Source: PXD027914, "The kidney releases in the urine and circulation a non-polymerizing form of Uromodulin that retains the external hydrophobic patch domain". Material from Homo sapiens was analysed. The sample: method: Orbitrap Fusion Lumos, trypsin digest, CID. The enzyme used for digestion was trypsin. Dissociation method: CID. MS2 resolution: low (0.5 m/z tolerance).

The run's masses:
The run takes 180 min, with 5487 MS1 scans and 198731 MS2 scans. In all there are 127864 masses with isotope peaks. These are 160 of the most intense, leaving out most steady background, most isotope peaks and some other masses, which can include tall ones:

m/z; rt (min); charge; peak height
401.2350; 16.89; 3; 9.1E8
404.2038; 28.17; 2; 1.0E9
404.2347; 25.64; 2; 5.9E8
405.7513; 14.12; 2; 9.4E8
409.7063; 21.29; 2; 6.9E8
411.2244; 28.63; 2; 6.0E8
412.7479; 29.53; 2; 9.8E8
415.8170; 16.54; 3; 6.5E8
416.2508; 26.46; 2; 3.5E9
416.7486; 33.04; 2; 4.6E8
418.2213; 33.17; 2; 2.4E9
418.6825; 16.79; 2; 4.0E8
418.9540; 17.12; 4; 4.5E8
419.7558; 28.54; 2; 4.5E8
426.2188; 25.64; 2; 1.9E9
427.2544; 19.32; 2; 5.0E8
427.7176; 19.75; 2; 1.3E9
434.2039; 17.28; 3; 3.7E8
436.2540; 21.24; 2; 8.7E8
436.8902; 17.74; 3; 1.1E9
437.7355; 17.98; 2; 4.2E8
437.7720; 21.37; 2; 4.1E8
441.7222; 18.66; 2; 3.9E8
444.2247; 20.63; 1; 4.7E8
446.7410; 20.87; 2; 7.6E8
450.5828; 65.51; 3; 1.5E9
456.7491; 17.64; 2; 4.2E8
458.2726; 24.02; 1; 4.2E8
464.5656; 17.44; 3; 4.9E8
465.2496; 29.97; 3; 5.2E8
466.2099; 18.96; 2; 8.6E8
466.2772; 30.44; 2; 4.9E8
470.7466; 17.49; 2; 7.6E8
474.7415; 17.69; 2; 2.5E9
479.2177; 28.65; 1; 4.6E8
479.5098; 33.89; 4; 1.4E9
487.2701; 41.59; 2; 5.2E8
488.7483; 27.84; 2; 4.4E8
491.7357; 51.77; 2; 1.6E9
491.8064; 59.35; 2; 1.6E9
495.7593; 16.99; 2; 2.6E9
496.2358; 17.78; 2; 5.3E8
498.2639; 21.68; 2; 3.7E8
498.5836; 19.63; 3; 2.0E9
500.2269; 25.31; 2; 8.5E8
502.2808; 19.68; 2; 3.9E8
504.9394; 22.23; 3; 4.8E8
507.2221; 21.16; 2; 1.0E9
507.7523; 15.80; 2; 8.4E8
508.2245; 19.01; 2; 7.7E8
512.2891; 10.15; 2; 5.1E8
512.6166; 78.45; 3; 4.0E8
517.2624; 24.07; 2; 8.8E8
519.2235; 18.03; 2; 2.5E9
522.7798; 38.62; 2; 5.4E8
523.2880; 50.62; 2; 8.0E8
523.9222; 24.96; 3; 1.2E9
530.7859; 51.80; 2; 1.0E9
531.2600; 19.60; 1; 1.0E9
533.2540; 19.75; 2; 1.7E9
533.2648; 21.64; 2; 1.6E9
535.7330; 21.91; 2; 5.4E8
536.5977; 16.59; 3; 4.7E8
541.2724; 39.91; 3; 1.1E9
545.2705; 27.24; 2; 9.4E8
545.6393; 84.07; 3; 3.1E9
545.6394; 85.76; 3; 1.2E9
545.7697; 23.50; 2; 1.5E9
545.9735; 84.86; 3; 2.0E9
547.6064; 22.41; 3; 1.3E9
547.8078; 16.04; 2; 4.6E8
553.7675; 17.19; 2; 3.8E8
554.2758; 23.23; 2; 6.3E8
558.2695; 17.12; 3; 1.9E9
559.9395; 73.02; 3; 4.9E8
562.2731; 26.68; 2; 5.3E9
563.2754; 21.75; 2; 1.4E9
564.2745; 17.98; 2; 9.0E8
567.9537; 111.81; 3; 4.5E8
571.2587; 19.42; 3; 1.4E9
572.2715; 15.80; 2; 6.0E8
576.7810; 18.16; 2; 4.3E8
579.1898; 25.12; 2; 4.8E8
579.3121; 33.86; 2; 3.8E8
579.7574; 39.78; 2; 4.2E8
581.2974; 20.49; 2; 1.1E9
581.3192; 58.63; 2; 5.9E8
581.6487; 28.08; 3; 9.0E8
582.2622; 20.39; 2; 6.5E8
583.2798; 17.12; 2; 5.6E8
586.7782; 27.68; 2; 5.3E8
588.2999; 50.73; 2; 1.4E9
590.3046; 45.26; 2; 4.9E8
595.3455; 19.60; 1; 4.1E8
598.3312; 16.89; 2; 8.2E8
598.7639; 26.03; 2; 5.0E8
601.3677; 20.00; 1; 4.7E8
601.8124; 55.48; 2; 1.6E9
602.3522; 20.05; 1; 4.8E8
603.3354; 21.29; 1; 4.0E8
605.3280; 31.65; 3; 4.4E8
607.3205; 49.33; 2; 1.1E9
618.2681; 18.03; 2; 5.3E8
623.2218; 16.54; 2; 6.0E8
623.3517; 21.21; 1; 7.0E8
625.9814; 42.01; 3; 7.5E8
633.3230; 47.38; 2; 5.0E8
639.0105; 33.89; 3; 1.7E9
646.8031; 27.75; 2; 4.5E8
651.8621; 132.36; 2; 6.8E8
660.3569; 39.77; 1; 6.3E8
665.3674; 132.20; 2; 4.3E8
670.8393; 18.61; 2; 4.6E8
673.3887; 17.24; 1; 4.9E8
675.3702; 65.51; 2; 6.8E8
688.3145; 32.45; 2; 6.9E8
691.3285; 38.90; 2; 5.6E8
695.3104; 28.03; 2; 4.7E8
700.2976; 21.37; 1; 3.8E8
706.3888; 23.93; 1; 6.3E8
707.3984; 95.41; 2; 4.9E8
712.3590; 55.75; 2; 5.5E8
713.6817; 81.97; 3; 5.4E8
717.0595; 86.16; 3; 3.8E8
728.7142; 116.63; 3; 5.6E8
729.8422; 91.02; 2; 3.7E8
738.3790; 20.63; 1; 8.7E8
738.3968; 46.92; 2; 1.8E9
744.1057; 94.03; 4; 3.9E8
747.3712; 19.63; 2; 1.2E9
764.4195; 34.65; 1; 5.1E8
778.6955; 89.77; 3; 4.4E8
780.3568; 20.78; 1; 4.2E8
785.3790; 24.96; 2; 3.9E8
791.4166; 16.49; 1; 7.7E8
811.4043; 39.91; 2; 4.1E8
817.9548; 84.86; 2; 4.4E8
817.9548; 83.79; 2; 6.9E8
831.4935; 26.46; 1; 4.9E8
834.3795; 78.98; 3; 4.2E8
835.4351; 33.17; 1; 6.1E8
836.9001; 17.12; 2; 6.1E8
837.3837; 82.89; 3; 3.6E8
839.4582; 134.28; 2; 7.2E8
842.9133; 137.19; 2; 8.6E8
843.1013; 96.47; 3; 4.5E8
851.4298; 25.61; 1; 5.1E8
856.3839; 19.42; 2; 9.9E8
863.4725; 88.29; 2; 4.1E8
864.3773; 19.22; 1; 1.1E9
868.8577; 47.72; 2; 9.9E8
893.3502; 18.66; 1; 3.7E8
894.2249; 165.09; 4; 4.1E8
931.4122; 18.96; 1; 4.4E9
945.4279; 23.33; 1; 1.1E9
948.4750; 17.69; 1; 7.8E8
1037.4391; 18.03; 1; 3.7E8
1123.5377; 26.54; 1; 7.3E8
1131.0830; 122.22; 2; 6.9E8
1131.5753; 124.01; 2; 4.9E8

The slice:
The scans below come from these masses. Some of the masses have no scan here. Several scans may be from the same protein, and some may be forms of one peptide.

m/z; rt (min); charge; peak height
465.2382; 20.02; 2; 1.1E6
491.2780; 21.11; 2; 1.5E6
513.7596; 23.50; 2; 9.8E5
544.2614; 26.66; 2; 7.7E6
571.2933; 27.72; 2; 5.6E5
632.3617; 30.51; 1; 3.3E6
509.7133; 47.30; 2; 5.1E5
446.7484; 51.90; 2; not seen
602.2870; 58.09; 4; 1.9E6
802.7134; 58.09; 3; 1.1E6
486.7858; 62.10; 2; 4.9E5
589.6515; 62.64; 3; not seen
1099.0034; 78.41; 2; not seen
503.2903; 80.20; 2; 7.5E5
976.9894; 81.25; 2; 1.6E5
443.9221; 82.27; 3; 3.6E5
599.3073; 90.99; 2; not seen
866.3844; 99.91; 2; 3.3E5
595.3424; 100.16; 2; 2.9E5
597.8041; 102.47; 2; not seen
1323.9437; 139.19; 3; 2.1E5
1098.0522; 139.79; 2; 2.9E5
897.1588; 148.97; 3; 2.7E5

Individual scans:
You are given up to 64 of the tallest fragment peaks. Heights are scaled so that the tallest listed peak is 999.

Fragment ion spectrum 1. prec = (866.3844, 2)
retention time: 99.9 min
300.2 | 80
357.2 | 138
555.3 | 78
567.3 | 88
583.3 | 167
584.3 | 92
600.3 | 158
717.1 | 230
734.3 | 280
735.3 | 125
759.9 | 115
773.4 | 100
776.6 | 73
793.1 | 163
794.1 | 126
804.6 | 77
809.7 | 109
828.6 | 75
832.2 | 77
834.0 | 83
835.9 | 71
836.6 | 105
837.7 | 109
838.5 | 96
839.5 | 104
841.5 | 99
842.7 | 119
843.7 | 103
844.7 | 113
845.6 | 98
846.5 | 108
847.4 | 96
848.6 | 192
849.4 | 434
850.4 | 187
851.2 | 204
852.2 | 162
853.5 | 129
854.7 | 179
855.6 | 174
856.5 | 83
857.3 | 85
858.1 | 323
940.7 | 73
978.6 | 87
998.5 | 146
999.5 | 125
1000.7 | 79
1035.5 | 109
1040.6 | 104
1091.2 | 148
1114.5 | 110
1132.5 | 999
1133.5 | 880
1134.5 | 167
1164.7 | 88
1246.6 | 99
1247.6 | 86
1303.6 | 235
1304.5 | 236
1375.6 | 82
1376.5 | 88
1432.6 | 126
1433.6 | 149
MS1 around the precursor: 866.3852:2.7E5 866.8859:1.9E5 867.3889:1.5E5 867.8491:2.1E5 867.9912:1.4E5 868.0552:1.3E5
Best hit: WLEGNPWDC(+57.02)GC(+57.02)PLK
Confidence: confident, 99%
Also possible: none in contention
From: Insulin-like growth factor-binding protein complex acid labile subunit (IGFALS, P35858)
Marked peaks:
- 357.2: y3
- 734.3: y6
- 849.4: y7
- 1035.5: y8
- 1132.5: y9
- 1246.6: y10
- 1303.6: y11
- 1432.6: y12
- 717.1: y12(2+)
- 773.4: y13(2+)
- 300.2: b2
- 600.3: b5
- 998.5: b8
- 1375.6: b11
- 832.2: y7-NH3
- 1114.5: y9-H2O
- 583.3: b5-NH3
- 857.3: precursor-H2O(2+)
- 735.3: y6+i
- 850.4: y7+i
- 1133.5: y9+i
- 1247.6: y10+i
- 1304.5: y11+i
- 1376.5: b11+i

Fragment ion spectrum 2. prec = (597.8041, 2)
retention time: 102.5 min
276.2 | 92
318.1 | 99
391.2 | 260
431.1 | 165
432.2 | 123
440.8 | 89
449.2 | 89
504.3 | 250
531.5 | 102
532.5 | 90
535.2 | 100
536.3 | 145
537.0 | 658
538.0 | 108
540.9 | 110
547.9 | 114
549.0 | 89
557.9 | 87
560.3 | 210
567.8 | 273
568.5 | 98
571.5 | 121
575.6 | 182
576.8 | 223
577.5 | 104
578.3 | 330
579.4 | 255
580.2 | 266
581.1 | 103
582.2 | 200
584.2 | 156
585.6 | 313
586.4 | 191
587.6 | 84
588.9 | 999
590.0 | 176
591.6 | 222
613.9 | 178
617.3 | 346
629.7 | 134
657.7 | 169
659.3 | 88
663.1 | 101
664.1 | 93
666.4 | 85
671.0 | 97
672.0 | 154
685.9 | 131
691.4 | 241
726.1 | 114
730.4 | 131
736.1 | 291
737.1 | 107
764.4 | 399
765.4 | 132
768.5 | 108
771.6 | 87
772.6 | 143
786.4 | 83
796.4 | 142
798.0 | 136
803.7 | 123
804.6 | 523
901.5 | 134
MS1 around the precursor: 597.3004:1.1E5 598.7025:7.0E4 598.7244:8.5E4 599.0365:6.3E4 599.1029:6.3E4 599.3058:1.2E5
Best hit: DSDLFLLDTR
Confidence: confident, 99%
Also possible: none in contention
From: Bone morphogenetic protein 6 (BMP6, P22004)
Marked peaks:
- 276.2: y2
- 391.2: y3
- 504.3: y4
- 617.3: y5
- 764.4: y6
- 318.1: b3
- 431.1: b4
- 578.3: b5
- 691.4: b6
- 786.4: b7-H2O
- 588.9: precursor-H2O(2+)
- 765.4: y6+i

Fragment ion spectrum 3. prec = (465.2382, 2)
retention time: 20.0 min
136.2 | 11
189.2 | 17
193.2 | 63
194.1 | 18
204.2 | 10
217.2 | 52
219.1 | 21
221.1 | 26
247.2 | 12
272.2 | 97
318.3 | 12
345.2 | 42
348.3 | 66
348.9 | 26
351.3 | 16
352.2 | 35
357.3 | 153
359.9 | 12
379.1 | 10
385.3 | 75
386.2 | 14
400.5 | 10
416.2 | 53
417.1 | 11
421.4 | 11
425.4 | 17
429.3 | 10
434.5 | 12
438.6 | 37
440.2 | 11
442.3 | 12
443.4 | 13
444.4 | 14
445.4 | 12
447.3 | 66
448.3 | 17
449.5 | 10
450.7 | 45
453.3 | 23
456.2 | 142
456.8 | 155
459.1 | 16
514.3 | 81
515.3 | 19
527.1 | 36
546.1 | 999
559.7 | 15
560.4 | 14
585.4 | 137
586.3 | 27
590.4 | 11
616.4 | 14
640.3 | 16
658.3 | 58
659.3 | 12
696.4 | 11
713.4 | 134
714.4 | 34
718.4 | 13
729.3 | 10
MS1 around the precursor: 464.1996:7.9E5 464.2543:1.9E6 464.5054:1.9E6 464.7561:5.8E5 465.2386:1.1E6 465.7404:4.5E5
Best hit: SEQAELPR
Confidence: confident, 99%
Also possible: none in contention
From: Out at first protein homolog (OAF, Q86UD1)
Marked peaks:
- 272.2: y2
- 385.3: y3
- 514.3: y4
- 585.4: y5
- 713.4: y6
- 357.3: y6(2+)
- 217.2: b2
- 345.2: b3
- 416.2: b4
- 658.3: b6
- 456.2: precursor-H2O(2+)
- 386.2: y3+i
- 417.1: b4+i
- 515.3: y4+i
- 586.3: y5+i
- 659.3: b6+i
- 714.4: y6+i

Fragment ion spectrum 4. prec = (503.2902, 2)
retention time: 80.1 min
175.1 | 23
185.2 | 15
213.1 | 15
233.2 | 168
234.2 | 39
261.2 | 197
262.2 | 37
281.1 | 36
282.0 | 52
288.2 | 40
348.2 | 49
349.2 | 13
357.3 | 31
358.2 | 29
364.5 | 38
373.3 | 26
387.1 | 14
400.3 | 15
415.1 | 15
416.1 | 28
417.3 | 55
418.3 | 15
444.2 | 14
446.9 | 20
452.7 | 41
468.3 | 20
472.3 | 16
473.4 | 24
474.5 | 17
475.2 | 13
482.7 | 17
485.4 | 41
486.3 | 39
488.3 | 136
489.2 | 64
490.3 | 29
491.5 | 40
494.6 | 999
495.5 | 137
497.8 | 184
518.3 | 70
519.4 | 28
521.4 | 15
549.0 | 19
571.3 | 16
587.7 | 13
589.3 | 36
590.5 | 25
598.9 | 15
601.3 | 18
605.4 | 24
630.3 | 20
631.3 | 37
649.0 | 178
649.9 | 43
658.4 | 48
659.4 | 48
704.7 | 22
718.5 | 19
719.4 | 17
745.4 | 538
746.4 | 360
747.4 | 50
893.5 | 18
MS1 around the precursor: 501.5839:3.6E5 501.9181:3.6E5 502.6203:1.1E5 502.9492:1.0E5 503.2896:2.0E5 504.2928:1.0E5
Best hit: LFSGLAELR
Confidence: confident, 99%
Also possible: none in contention
From: Insulin-like growth factor-binding protein complex acid labile subunit (IGFALS, P35858)
Marked peaks:
- 175.1: y1
- 288.2: y2
- 417.3: y3
- 488.3: y4
- 658.4: y6
- 745.4: y7
- 373.3: y7(2+)
- 446.9: y8(2+)
- 261.2: b2
- 348.2: b3
- 518.3: b5
- 589.3: b6
- 233.2: a2
- 494.6: precursor-H2O(2+)
- 418.3: y3+i
- 519.4: b5+i

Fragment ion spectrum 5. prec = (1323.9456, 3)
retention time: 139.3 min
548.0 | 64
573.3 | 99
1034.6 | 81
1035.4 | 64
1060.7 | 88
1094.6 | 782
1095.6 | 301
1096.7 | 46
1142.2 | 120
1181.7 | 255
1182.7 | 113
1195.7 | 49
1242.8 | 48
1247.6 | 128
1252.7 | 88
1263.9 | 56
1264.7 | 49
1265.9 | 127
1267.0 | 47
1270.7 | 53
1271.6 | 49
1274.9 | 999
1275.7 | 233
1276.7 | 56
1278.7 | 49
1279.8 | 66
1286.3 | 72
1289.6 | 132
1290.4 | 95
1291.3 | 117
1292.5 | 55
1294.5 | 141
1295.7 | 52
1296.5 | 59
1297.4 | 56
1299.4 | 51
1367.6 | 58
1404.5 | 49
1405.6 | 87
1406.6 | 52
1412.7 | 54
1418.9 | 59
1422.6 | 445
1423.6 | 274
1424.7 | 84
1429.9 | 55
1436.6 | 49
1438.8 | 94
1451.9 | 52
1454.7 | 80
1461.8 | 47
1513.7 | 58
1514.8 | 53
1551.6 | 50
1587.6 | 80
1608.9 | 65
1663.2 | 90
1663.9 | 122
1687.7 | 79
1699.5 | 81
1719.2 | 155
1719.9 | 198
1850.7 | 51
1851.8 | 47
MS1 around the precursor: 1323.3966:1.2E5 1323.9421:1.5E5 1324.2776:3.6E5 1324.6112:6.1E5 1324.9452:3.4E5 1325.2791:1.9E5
Best hit: FVQAIC(+57.02)EGDDC(+57.02)QPPAYTYNNITC(+57.02)ASPPEVVGLDLR
Confidence: probable, 90%
Also possible: none in contention
From: Insulin-like growth factor-binding protein complex acid labile subunit (IGFALS, P35858)
Marked peaks:
- 573.3: y5
- 1094.6: y10
- 548.0: y10(2+)
- 1181.7: y11
- 1252.7: y12
- 1412.7: y13
- 1513.7: y14
- 1851.8: b16
- 1438.8: b25(2+)
- 1699.5: b30(2+)
- 1608.9: y15-H2O
- 1405.6: b12-H2O
- 1270.7: b22-H2O(2+)
- 1095.6: y10+i
- 1182.7: y11+i
- 1514.8: y14+i

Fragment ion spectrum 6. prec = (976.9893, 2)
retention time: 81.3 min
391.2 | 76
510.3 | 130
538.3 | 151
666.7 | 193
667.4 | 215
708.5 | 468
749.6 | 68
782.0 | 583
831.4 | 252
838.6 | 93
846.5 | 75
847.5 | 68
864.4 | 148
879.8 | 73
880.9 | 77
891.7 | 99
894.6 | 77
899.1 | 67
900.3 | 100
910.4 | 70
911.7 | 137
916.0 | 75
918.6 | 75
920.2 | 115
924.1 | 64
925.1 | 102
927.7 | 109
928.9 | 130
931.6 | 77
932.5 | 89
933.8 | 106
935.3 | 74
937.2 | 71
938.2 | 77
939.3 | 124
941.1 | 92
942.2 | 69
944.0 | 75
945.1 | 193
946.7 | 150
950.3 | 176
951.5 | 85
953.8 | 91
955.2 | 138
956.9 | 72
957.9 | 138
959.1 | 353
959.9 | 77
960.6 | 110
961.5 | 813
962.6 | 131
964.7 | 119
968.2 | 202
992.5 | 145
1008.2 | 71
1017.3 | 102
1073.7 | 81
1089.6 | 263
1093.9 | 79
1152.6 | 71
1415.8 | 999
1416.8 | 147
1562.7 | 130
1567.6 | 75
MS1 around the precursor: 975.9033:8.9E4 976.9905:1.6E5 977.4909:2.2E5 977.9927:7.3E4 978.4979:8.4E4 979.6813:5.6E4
Best hit: GGYIFPTQQPN(+0.98)TTTLASR
Confidence: likely, 80%
Also possible: something unlisted (unlikely, 20%)
From: Maltase-glucoamylase (MGAM, O43451), if the peptide is right
Marked peaks:
- 749.6: y7
- 961.5: y9
- 1415.8: y13
- 708.5: y13(2+)
- 1562.7: y14
- 782.0: y14(2+)
- 838.6: y15(2+)
- 920.2: y16(2+)
- 391.2: b4
- 538.3: b5
- 992.5: b9
- 510.3: a5
- 864.4: y8 or b8
- 1089.6: y10 or b10
- 968.2: precursor-H2O(2+)
- 962.6: y9+i
- 1416.8: y13+i

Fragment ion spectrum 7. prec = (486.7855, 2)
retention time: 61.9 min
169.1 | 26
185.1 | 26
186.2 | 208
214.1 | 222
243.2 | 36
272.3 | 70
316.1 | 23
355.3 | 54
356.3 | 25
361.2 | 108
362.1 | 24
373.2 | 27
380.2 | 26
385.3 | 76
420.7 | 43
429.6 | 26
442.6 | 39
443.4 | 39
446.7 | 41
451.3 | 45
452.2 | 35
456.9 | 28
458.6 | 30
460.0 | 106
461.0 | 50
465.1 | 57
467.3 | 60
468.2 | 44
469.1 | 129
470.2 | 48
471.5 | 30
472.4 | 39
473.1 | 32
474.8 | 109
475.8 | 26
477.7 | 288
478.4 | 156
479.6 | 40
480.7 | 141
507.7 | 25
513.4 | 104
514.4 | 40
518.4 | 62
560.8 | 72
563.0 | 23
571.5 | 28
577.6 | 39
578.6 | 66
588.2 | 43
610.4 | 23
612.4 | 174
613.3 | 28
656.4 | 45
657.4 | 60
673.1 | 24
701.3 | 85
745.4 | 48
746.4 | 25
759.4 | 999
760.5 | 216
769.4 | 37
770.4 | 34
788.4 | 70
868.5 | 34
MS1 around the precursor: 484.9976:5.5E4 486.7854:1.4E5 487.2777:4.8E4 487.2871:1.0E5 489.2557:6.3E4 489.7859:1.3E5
Best hit: NVFVQLPR
Confidence: confident, 99%
Also possible: none in contention
From: Insulin-like growth factor-binding protein complex acid labile subunit (IGFALS, P35858)
Marked peaks:
- 272.3: y2
- 385.3: y3
- 513.4: y4
- 612.4: y5
- 759.4: y6
- 214.1: b2
- 361.2: b3
- 701.3: b6
- 186.2: a2
- 477.7: precursor-H2O(2+)
- 362.1: b3+i
- 514.4: y4+i
- 613.3: y5+i
- 760.5: y6+i

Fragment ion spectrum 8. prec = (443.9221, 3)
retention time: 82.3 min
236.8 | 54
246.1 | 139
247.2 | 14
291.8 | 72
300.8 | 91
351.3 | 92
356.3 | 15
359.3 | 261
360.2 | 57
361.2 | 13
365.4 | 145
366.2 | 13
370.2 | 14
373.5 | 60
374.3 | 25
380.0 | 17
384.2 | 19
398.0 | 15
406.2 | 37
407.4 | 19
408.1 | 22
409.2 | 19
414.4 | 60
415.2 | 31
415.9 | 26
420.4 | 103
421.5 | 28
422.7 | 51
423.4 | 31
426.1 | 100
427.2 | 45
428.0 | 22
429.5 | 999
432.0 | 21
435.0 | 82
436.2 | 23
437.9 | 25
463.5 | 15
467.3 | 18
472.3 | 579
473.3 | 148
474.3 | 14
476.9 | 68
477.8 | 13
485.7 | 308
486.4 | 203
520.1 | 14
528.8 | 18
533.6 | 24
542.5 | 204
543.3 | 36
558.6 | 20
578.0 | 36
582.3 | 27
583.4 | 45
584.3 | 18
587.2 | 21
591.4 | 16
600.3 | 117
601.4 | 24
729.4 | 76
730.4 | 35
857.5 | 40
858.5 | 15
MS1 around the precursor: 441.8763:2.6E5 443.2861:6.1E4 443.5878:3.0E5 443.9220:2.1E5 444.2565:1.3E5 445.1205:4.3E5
Best hit: none found

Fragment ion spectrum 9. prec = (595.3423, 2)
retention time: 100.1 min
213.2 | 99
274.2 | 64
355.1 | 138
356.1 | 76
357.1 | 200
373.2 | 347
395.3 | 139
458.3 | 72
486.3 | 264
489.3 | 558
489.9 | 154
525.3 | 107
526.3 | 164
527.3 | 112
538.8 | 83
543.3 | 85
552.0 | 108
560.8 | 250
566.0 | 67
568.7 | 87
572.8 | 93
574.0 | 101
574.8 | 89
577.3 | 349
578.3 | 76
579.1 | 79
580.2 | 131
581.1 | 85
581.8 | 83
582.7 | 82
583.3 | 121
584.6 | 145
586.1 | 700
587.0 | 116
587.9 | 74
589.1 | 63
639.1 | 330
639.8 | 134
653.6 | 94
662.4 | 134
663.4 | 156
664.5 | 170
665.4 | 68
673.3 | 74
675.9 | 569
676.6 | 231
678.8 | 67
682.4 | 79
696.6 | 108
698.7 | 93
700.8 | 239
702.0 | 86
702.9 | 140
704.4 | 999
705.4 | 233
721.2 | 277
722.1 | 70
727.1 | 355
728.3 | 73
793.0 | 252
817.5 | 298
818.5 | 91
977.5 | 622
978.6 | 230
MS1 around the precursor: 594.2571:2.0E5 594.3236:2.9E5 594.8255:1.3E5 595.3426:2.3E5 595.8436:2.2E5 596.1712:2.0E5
Best hit: LVC(+57.02)LPVFVSR
Confidence: confident, 99%
Also possible: none in contention
From: Ester hydrolase C11orf54 (C11orf54, Q9H0W9)
Marked peaks:
- 704.4: y6
- 817.5: y7
- 977.5: y8
- 489.3: y8(2+)
- 538.8: y9(2+)
- 213.2: b2
- 373.2: b3
- 486.3: b4
- 583.3: b5
- 682.4: b6
- 664.5: b6-H2O
- 458.3: a4
- 586.1: precursor-H2O(2+)
- 665.4: b6-H2O+i
- 705.4: y6+i
- 818.5: y7+i
- 978.6: y8+i

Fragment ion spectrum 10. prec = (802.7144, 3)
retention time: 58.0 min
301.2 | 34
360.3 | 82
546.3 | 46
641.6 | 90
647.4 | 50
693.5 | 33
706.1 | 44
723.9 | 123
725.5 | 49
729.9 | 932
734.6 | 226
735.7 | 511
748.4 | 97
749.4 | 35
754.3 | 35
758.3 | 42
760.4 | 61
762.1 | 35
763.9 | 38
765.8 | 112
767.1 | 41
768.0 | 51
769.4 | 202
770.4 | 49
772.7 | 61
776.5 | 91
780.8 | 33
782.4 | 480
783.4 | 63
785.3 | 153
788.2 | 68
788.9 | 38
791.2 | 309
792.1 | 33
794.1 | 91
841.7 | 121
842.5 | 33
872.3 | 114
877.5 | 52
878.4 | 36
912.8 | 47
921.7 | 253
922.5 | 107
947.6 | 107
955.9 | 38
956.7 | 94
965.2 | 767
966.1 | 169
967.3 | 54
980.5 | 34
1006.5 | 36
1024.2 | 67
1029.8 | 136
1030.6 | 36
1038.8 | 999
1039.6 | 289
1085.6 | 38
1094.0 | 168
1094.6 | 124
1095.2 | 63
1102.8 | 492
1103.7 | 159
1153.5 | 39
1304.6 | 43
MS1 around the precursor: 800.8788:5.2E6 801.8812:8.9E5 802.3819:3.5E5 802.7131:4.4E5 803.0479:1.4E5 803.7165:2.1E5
Best hit: TTQFSC(+57.02)TLGEKFEETTADGRK
Confidence: confident, 99%
Also possible: none in contention
From: Fatty acid-binding protein 5 (FABP5, Q01469)
Marked peaks:
- 360.3: y3
- 546.3: y5
- 647.4: y6
- 748.4: y7
- 877.5: y8
- 1006.5: y9
- 1153.5: y10
- 641.6: y11(2+)
- 706.1: y12(2+)
- 734.6: y13(2+)
- 791.2: y14(2+)
- 841.7: y15(2+)
- 921.7: y16(2+)
- 965.2: y17(2+)
- 1038.8: y18(2+)
- 1102.8: y19(2+)
- 735.7: y19(3+)
- 769.4: y20(3+)
- 765.8: b13(2+)
- 1024.2: b18(2+)
- 1094.0: y19-NH3(2+) or y19-H2O(2+)
- 749.4: y7+i
- 878.4: y8+i

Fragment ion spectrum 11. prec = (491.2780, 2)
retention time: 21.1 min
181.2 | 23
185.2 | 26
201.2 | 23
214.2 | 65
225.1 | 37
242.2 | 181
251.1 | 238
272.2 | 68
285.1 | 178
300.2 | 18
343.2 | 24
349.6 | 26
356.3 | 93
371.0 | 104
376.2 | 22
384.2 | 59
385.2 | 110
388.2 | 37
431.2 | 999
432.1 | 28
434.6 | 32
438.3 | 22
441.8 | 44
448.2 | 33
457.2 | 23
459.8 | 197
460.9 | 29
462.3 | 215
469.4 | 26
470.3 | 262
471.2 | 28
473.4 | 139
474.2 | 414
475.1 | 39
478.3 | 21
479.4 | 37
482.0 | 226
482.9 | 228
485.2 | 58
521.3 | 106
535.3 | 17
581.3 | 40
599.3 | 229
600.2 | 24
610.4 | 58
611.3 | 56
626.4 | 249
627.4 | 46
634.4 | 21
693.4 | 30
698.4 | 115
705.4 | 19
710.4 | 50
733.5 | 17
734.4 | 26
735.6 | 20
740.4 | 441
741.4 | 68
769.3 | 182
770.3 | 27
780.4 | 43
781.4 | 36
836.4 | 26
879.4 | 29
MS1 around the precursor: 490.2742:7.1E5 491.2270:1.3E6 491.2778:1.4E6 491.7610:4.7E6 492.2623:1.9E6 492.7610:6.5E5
Best hit: LQNPSAVPR
Confidence: confident, 99%
Also possible: none in contention
From: Insulin-like growth factor-binding protein complex acid labile subunit (IGFALS, P35858)
Marked peaks:
- 272.2: y2
- 626.4: y6
- 740.4: y7
- 371.0: y7(2+)
- 242.2: b2
- 356.3: b3
- 710.4: b7
- 225.1: b2-NH3
- 693.4: b7-NH3
- 214.2: a2
- 627.4: y6+i
- 741.4: y7+i

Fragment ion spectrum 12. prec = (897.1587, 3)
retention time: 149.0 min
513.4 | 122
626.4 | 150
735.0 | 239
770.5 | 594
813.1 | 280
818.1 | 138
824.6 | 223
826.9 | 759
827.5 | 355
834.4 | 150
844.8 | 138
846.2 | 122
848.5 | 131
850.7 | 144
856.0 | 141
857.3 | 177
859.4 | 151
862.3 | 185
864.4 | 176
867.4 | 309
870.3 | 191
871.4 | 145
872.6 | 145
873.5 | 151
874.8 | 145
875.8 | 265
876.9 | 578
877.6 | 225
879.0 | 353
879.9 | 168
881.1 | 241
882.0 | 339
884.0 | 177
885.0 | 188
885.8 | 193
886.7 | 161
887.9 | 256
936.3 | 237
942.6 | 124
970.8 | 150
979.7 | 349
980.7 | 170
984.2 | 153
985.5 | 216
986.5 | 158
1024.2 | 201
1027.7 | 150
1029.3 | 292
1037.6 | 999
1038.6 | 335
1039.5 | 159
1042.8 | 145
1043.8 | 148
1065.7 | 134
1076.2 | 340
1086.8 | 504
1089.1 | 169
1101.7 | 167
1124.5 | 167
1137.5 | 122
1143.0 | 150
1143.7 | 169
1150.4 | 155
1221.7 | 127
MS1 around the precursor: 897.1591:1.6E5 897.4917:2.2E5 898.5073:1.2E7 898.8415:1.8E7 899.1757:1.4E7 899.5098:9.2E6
Best hit: AFWLDVSHNRLEALPNSLLAPLGR
Confidence: confident, 99%
Also possible: none in contention
From: Insulin-like growth factor-binding protein complex acid labile subunit (IGFALS, P35858)
Marked peaks:
- 513.4: y5
- 626.4: y6
- 1037.6: y10
- 1221.7: y12
- 867.4: y16(2+)
- 936.3: y17(2+)
- 979.7: y18(2+)
- 1029.3: y19(2+)
- 1086.8: y20(2+)
- 735.0: b12(2+)
- 770.5: b13(2+)
- 826.9: b14(2+)
- 1089.1: b19(2+)
- 1038.6: y10+i

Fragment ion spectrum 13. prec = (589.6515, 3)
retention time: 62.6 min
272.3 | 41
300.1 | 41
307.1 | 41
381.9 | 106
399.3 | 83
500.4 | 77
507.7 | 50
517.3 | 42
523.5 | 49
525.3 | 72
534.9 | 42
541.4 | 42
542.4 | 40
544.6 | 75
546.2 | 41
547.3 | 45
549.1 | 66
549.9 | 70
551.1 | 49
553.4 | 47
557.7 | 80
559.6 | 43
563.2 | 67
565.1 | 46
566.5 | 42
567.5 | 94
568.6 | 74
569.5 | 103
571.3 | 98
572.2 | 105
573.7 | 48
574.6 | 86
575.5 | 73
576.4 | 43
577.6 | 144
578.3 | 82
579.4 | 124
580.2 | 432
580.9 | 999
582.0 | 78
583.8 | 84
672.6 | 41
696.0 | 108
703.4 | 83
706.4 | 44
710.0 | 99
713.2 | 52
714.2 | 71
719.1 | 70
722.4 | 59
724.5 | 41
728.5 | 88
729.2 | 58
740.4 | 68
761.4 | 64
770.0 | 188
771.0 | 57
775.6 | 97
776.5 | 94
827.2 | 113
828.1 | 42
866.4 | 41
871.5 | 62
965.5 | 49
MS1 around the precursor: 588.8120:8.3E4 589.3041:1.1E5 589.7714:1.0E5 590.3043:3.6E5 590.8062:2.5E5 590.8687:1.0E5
Best hit: unidentified

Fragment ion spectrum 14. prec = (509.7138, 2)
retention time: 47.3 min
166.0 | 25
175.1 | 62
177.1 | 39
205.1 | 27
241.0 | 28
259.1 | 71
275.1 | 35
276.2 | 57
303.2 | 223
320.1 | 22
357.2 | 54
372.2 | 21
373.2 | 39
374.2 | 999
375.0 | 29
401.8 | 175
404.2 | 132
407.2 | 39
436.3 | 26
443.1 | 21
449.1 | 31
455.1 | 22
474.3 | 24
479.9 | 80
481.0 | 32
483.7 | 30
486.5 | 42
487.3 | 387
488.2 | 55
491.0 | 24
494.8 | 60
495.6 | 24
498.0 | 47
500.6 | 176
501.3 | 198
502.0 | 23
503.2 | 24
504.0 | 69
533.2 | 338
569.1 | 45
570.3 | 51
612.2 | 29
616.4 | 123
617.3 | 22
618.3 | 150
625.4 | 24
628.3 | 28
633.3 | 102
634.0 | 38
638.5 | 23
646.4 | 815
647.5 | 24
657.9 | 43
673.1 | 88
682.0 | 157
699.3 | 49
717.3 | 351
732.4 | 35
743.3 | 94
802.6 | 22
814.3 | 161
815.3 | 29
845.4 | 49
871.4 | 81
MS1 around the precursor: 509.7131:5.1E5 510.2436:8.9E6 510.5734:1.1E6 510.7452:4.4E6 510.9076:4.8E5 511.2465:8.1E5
Best hit: GFDEYMKE
Confidence: confident, 99%
Also possible: none in contention
From: Fatty acid-binding protein 5 (FABP5, Q01469)
Marked peaks:
- 276.2: y2
- 407.2: y3
- 570.3: y4
- 699.3: y5
- 814.3: y6
- 205.1: b2
- 320.1: b3
- 449.1: b4
- 612.2: b5
- 743.3: b6
- 871.4: b7
- 177.1: a2
- 500.6: precursor-H2O(2+)
- 815.3: y6+i

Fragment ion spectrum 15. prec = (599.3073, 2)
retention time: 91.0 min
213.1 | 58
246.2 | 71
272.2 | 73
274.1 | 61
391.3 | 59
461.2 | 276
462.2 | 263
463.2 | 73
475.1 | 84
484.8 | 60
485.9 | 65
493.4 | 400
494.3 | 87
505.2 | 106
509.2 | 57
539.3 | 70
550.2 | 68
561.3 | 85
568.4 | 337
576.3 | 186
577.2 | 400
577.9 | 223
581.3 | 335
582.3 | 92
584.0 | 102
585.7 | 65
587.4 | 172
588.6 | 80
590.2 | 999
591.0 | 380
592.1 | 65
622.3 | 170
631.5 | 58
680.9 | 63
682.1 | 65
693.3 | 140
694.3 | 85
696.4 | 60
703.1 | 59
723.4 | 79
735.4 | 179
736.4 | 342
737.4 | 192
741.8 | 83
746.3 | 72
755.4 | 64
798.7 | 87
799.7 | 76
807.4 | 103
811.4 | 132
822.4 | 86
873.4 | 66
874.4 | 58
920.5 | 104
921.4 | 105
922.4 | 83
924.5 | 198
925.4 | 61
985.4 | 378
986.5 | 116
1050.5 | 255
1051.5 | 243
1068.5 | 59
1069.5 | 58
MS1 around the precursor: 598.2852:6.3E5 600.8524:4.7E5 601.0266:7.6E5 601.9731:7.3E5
Best hit: LVYEAFNWR
Confidence: confident, 99%
Also possible: none in contention
From: Phosphoenolpyruvate carboxykinase [GTP], mitochondrial (PCK2, Q16822)
Marked peaks:
- 475.1: y3
- 622.3: y4
- 693.3: y5
- 822.4: y6
- 985.4: y7
- 493.4: y7(2+)
- 213.1: b2
- 505.2: b4
- 576.3: b5
- 723.4: b6
- 590.2: precursor-H2O(2+)
- 986.5: y7+i

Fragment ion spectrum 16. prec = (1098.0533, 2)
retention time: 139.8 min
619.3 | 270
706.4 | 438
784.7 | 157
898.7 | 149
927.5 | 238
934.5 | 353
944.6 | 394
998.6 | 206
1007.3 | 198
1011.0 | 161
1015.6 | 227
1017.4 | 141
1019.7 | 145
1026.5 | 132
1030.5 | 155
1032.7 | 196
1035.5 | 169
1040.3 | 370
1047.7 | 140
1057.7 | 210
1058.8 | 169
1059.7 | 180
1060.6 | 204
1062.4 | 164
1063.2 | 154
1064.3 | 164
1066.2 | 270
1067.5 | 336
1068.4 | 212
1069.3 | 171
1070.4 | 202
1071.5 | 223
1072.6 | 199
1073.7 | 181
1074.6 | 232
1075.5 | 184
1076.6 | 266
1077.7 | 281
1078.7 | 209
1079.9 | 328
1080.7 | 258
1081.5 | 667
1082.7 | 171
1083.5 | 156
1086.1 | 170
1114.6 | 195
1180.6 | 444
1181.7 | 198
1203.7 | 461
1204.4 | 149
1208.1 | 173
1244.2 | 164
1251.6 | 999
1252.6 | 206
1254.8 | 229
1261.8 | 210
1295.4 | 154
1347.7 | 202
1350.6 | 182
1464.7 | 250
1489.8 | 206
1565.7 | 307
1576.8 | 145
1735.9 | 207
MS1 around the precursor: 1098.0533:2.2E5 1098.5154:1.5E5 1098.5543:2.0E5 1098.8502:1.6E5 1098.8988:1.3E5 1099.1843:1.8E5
Best hit: AGAFLGLTNVAVM(+15.99)N(+0.98)LSGNC(+57.02)LR
Confidence: probable, 95%
Also possible: none in contention
From: Insulin-like growth factor-binding protein complex acid labile subunit (IGFALS, P35858)
Marked peaks:
- 619.3: y5
- 706.4: y6
- 934.5: y8
- 1081.5: y9
- 1180.6: y10
- 1251.6: y11
- 1350.6: y12
- 1464.7: y13
- 1565.7: y14
- 1735.9: y16
- 944.6: b10
- 1015.6: b11
- 1114.6: b12
- 1261.8: b13
- 1489.8: b15
- 1576.8: b16
- 927.5: b10-NH3
- 998.6: b11-NH3 or y18(2+)
- 1082.7: y9+i
- 1181.7: y10+i
- 1252.6: y11+i

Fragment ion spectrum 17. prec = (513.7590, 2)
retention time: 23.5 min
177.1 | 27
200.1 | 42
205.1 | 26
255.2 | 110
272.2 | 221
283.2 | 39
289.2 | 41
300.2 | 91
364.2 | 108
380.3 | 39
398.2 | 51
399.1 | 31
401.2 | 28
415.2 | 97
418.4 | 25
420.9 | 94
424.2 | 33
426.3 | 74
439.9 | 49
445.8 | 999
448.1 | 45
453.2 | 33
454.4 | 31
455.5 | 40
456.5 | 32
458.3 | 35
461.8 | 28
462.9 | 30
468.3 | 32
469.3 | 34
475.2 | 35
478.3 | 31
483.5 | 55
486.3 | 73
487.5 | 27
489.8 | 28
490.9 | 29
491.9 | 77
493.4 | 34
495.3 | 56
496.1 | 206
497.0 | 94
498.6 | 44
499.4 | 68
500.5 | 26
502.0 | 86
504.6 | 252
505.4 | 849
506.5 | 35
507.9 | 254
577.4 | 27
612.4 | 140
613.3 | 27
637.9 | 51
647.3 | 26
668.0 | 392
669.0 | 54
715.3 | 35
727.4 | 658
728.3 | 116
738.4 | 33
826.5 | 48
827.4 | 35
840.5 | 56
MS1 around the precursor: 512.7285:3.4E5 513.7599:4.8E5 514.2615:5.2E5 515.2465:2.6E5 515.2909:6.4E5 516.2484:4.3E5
Best hit: WLDVSHNR
Confidence: confident, 98%
Also possible: none in contention
From: Insulin-like growth factor-binding protein complex acid labile subunit (IGFALS, P35858)
Marked peaks:
- 289.2: y2
- 426.3: y3
- 612.4: y5
- 727.4: y6
- 364.2: y6(2+)
- 840.5: y7
- 420.9: y7(2+)
- 300.2: b2
- 415.2: b3
- 738.4: b6
- 495.3: y4-H2O
- 486.3: a4
- 272.2: a2 or y2-NH3
- 504.6: precursor-H2O(2+)
- 613.3: y5+i
- 728.3: y6+i

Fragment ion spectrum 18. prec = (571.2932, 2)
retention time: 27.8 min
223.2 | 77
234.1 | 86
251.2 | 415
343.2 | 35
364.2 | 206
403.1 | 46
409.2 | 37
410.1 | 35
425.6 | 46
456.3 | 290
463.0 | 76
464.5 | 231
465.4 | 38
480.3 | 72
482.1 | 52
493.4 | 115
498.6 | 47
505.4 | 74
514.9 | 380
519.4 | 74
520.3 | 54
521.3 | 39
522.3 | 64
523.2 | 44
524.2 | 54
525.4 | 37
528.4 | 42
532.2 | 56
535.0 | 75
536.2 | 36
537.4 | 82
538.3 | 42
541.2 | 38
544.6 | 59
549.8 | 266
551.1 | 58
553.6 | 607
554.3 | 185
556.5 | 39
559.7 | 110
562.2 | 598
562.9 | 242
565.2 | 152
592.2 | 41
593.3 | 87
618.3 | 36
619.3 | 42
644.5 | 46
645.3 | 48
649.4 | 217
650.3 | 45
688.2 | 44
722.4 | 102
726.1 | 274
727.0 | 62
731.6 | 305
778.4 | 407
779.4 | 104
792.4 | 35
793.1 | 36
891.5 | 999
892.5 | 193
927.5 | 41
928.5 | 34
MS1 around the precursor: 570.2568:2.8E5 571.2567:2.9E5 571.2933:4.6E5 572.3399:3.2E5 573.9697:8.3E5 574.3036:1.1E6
Best hit: LHLEGSC(+57.02)LGR
Confidence: confident, 99%
Also possible: none in contention
From: Insulin-like growth factor-binding protein complex acid labile subunit (IGFALS, P35858)
Marked peaks:
- 505.4: y4
- 649.4: y6
- 778.4: y7
- 891.5: y8
- 514.9: y9(2+)
- 251.2: b2
- 364.2: b3
- 493.4: b4
- 234.1: b2-NH3
- 532.2: b5-H2O
- 619.3: b6-H2O
- 223.2: a2
- 522.3: a5
- 562.2: precursor-H2O(2+)
- 650.3: y6+i

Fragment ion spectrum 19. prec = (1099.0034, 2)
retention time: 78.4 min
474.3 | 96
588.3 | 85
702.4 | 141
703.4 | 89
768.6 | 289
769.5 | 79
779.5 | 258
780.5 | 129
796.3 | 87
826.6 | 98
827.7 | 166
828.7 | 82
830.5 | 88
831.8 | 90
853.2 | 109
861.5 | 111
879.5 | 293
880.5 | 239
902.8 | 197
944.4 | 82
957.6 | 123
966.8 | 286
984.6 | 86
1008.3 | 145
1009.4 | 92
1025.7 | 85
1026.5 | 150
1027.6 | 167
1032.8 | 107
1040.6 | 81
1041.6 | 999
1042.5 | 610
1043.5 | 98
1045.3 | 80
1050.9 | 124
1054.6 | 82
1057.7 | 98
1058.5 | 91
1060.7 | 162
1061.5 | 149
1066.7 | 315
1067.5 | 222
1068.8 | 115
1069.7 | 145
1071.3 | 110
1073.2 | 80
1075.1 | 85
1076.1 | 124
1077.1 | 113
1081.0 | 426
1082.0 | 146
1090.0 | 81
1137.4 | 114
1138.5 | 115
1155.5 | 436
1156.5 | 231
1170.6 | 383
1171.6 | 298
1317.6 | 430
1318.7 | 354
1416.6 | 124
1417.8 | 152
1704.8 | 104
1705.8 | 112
Best hit: TYQVC(+57.02)QVM(+15.99)EPNQNNWLR with an M+1 precursor
Confidence: confident, 99%
Also possible: none in contention
From: Ephrin type-A receptor 7 (EPHA7, Q15375)
Marked peaks:
- 588.3: y4
- 702.4: y5
- 830.5: y6
- 944.4: y7
- 1041.6: y8
- 1170.6: y9
- 1317.6: y10
- 1416.6: y11
- 853.2: y13(2+)
- 879.5: b7
- 1026.5: b8
- 1155.5: b9
- 861.5: b7-H2O
- 1137.4: b9-H2O
- 1138.5: b9-NH3
- 474.3: y3 or b4-H2O
- 1704.8: y13 or b14-H2O
- 1042.5: y8+i
- 1156.5: b9+i
- 1171.6: y9+i
- 1318.7: y10+i

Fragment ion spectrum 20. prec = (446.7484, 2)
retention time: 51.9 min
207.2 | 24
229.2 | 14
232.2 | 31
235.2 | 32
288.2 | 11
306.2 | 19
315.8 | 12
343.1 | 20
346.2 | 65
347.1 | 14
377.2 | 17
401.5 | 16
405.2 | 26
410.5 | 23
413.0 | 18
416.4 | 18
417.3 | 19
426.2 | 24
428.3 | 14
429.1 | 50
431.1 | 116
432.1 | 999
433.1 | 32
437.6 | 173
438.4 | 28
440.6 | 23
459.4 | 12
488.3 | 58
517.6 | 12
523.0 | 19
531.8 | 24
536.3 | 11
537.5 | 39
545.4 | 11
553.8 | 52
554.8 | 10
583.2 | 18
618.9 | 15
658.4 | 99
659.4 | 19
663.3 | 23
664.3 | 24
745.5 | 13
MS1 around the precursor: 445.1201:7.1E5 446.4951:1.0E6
Compared with scan 4, this peptide measures about 113.08 Da lighter. Shared peaks include that scan's y4 and y6. Moved by the same mass: that scan's b3 to 235.2 (b2 here), b5 to 405.2 (b4 here).
Best hit: FSGLAELR
Confidence: confident, 98%
Also possible: none in contention
From: Insulin-like growth factor-binding protein complex acid labile subunit (IGFALS, P35858)
Marked peaks:
- 488.3: y4
- 658.4: y6
- 235.2: b2
- 405.2: b4
- 207.2: a2
- 437.6: precursor-H2O(2+)
- 659.4: y6+i

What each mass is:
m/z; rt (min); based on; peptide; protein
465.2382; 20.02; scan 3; SEQAELPR; OAF
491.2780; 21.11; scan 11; LQNPSAVPR; IGFALS
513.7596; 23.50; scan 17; WLDVSHNR; IGFALS
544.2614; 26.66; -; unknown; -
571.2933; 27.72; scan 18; LHLEGSC(+57.02)LGR; IGFALS
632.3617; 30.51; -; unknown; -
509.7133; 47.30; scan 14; GFDEYMKE; FABP5
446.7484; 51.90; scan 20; FSGLAELR; IGFALS
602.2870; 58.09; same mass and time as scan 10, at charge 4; TTQFSC(+57.02)TLGEKFEETTADGRK; FABP5
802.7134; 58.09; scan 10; TTQFSC(+57.02)TLGEKFEETTADGRK; FABP5
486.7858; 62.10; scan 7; NVFVQLPR; IGFALS
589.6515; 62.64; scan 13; unknown; -
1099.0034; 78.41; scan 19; TYQVC(+57.02)QVM(+15.99)EPNQNNWLR with an M+1 precursor; EPHA7
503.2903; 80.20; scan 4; LFSGLAELR; IGFALS
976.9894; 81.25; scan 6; GGYIFPTQQPN(+0.98)TTTLASR (uncertain); MGAM, if the peptide is right
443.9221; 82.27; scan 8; unknown; -
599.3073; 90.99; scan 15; LVYEAFNWR; PCK2
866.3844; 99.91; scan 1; WLEGNPWDC(+57.02)GC(+57.02)PLK; IGFALS
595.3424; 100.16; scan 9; LVC(+57.02)LPVFVSR; C11orf54
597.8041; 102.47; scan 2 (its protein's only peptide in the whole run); DSDLFLLDTR; BMP6 (rests on one peptide)
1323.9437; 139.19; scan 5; FVQAIC(+57.02)EGDDC(+57.02)QPPAYTYNNITC(+57.02)ASPPEVVGLDLR; IGFALS
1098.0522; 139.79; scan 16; AGAFLGLTNVAVM(+15.99)N(+0.98)LSGNC(+57.02)LR; IGFALS
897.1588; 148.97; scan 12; AFWLDVSHNRLEALPNSLLAPLGR; IGFALS

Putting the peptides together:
- Scans 1, 4, 5, 7, 11, 12, 16, 17, 18 and 20: 10 peptides of Insulin-like growth factor-binding protein complex acid labile subunit (IGFALS, P35858). These scans cover residues 213-221, 236-243, 355-375, 391-400, 484-507, 532-545 and 552-595 of its 605 residues.
- Scans 10 and 14: 2 peptides of Fatty acid-binding protein 5 (FABP5, Q01469). These scans cover residues 18-25 and 62-82 of its 135 residues.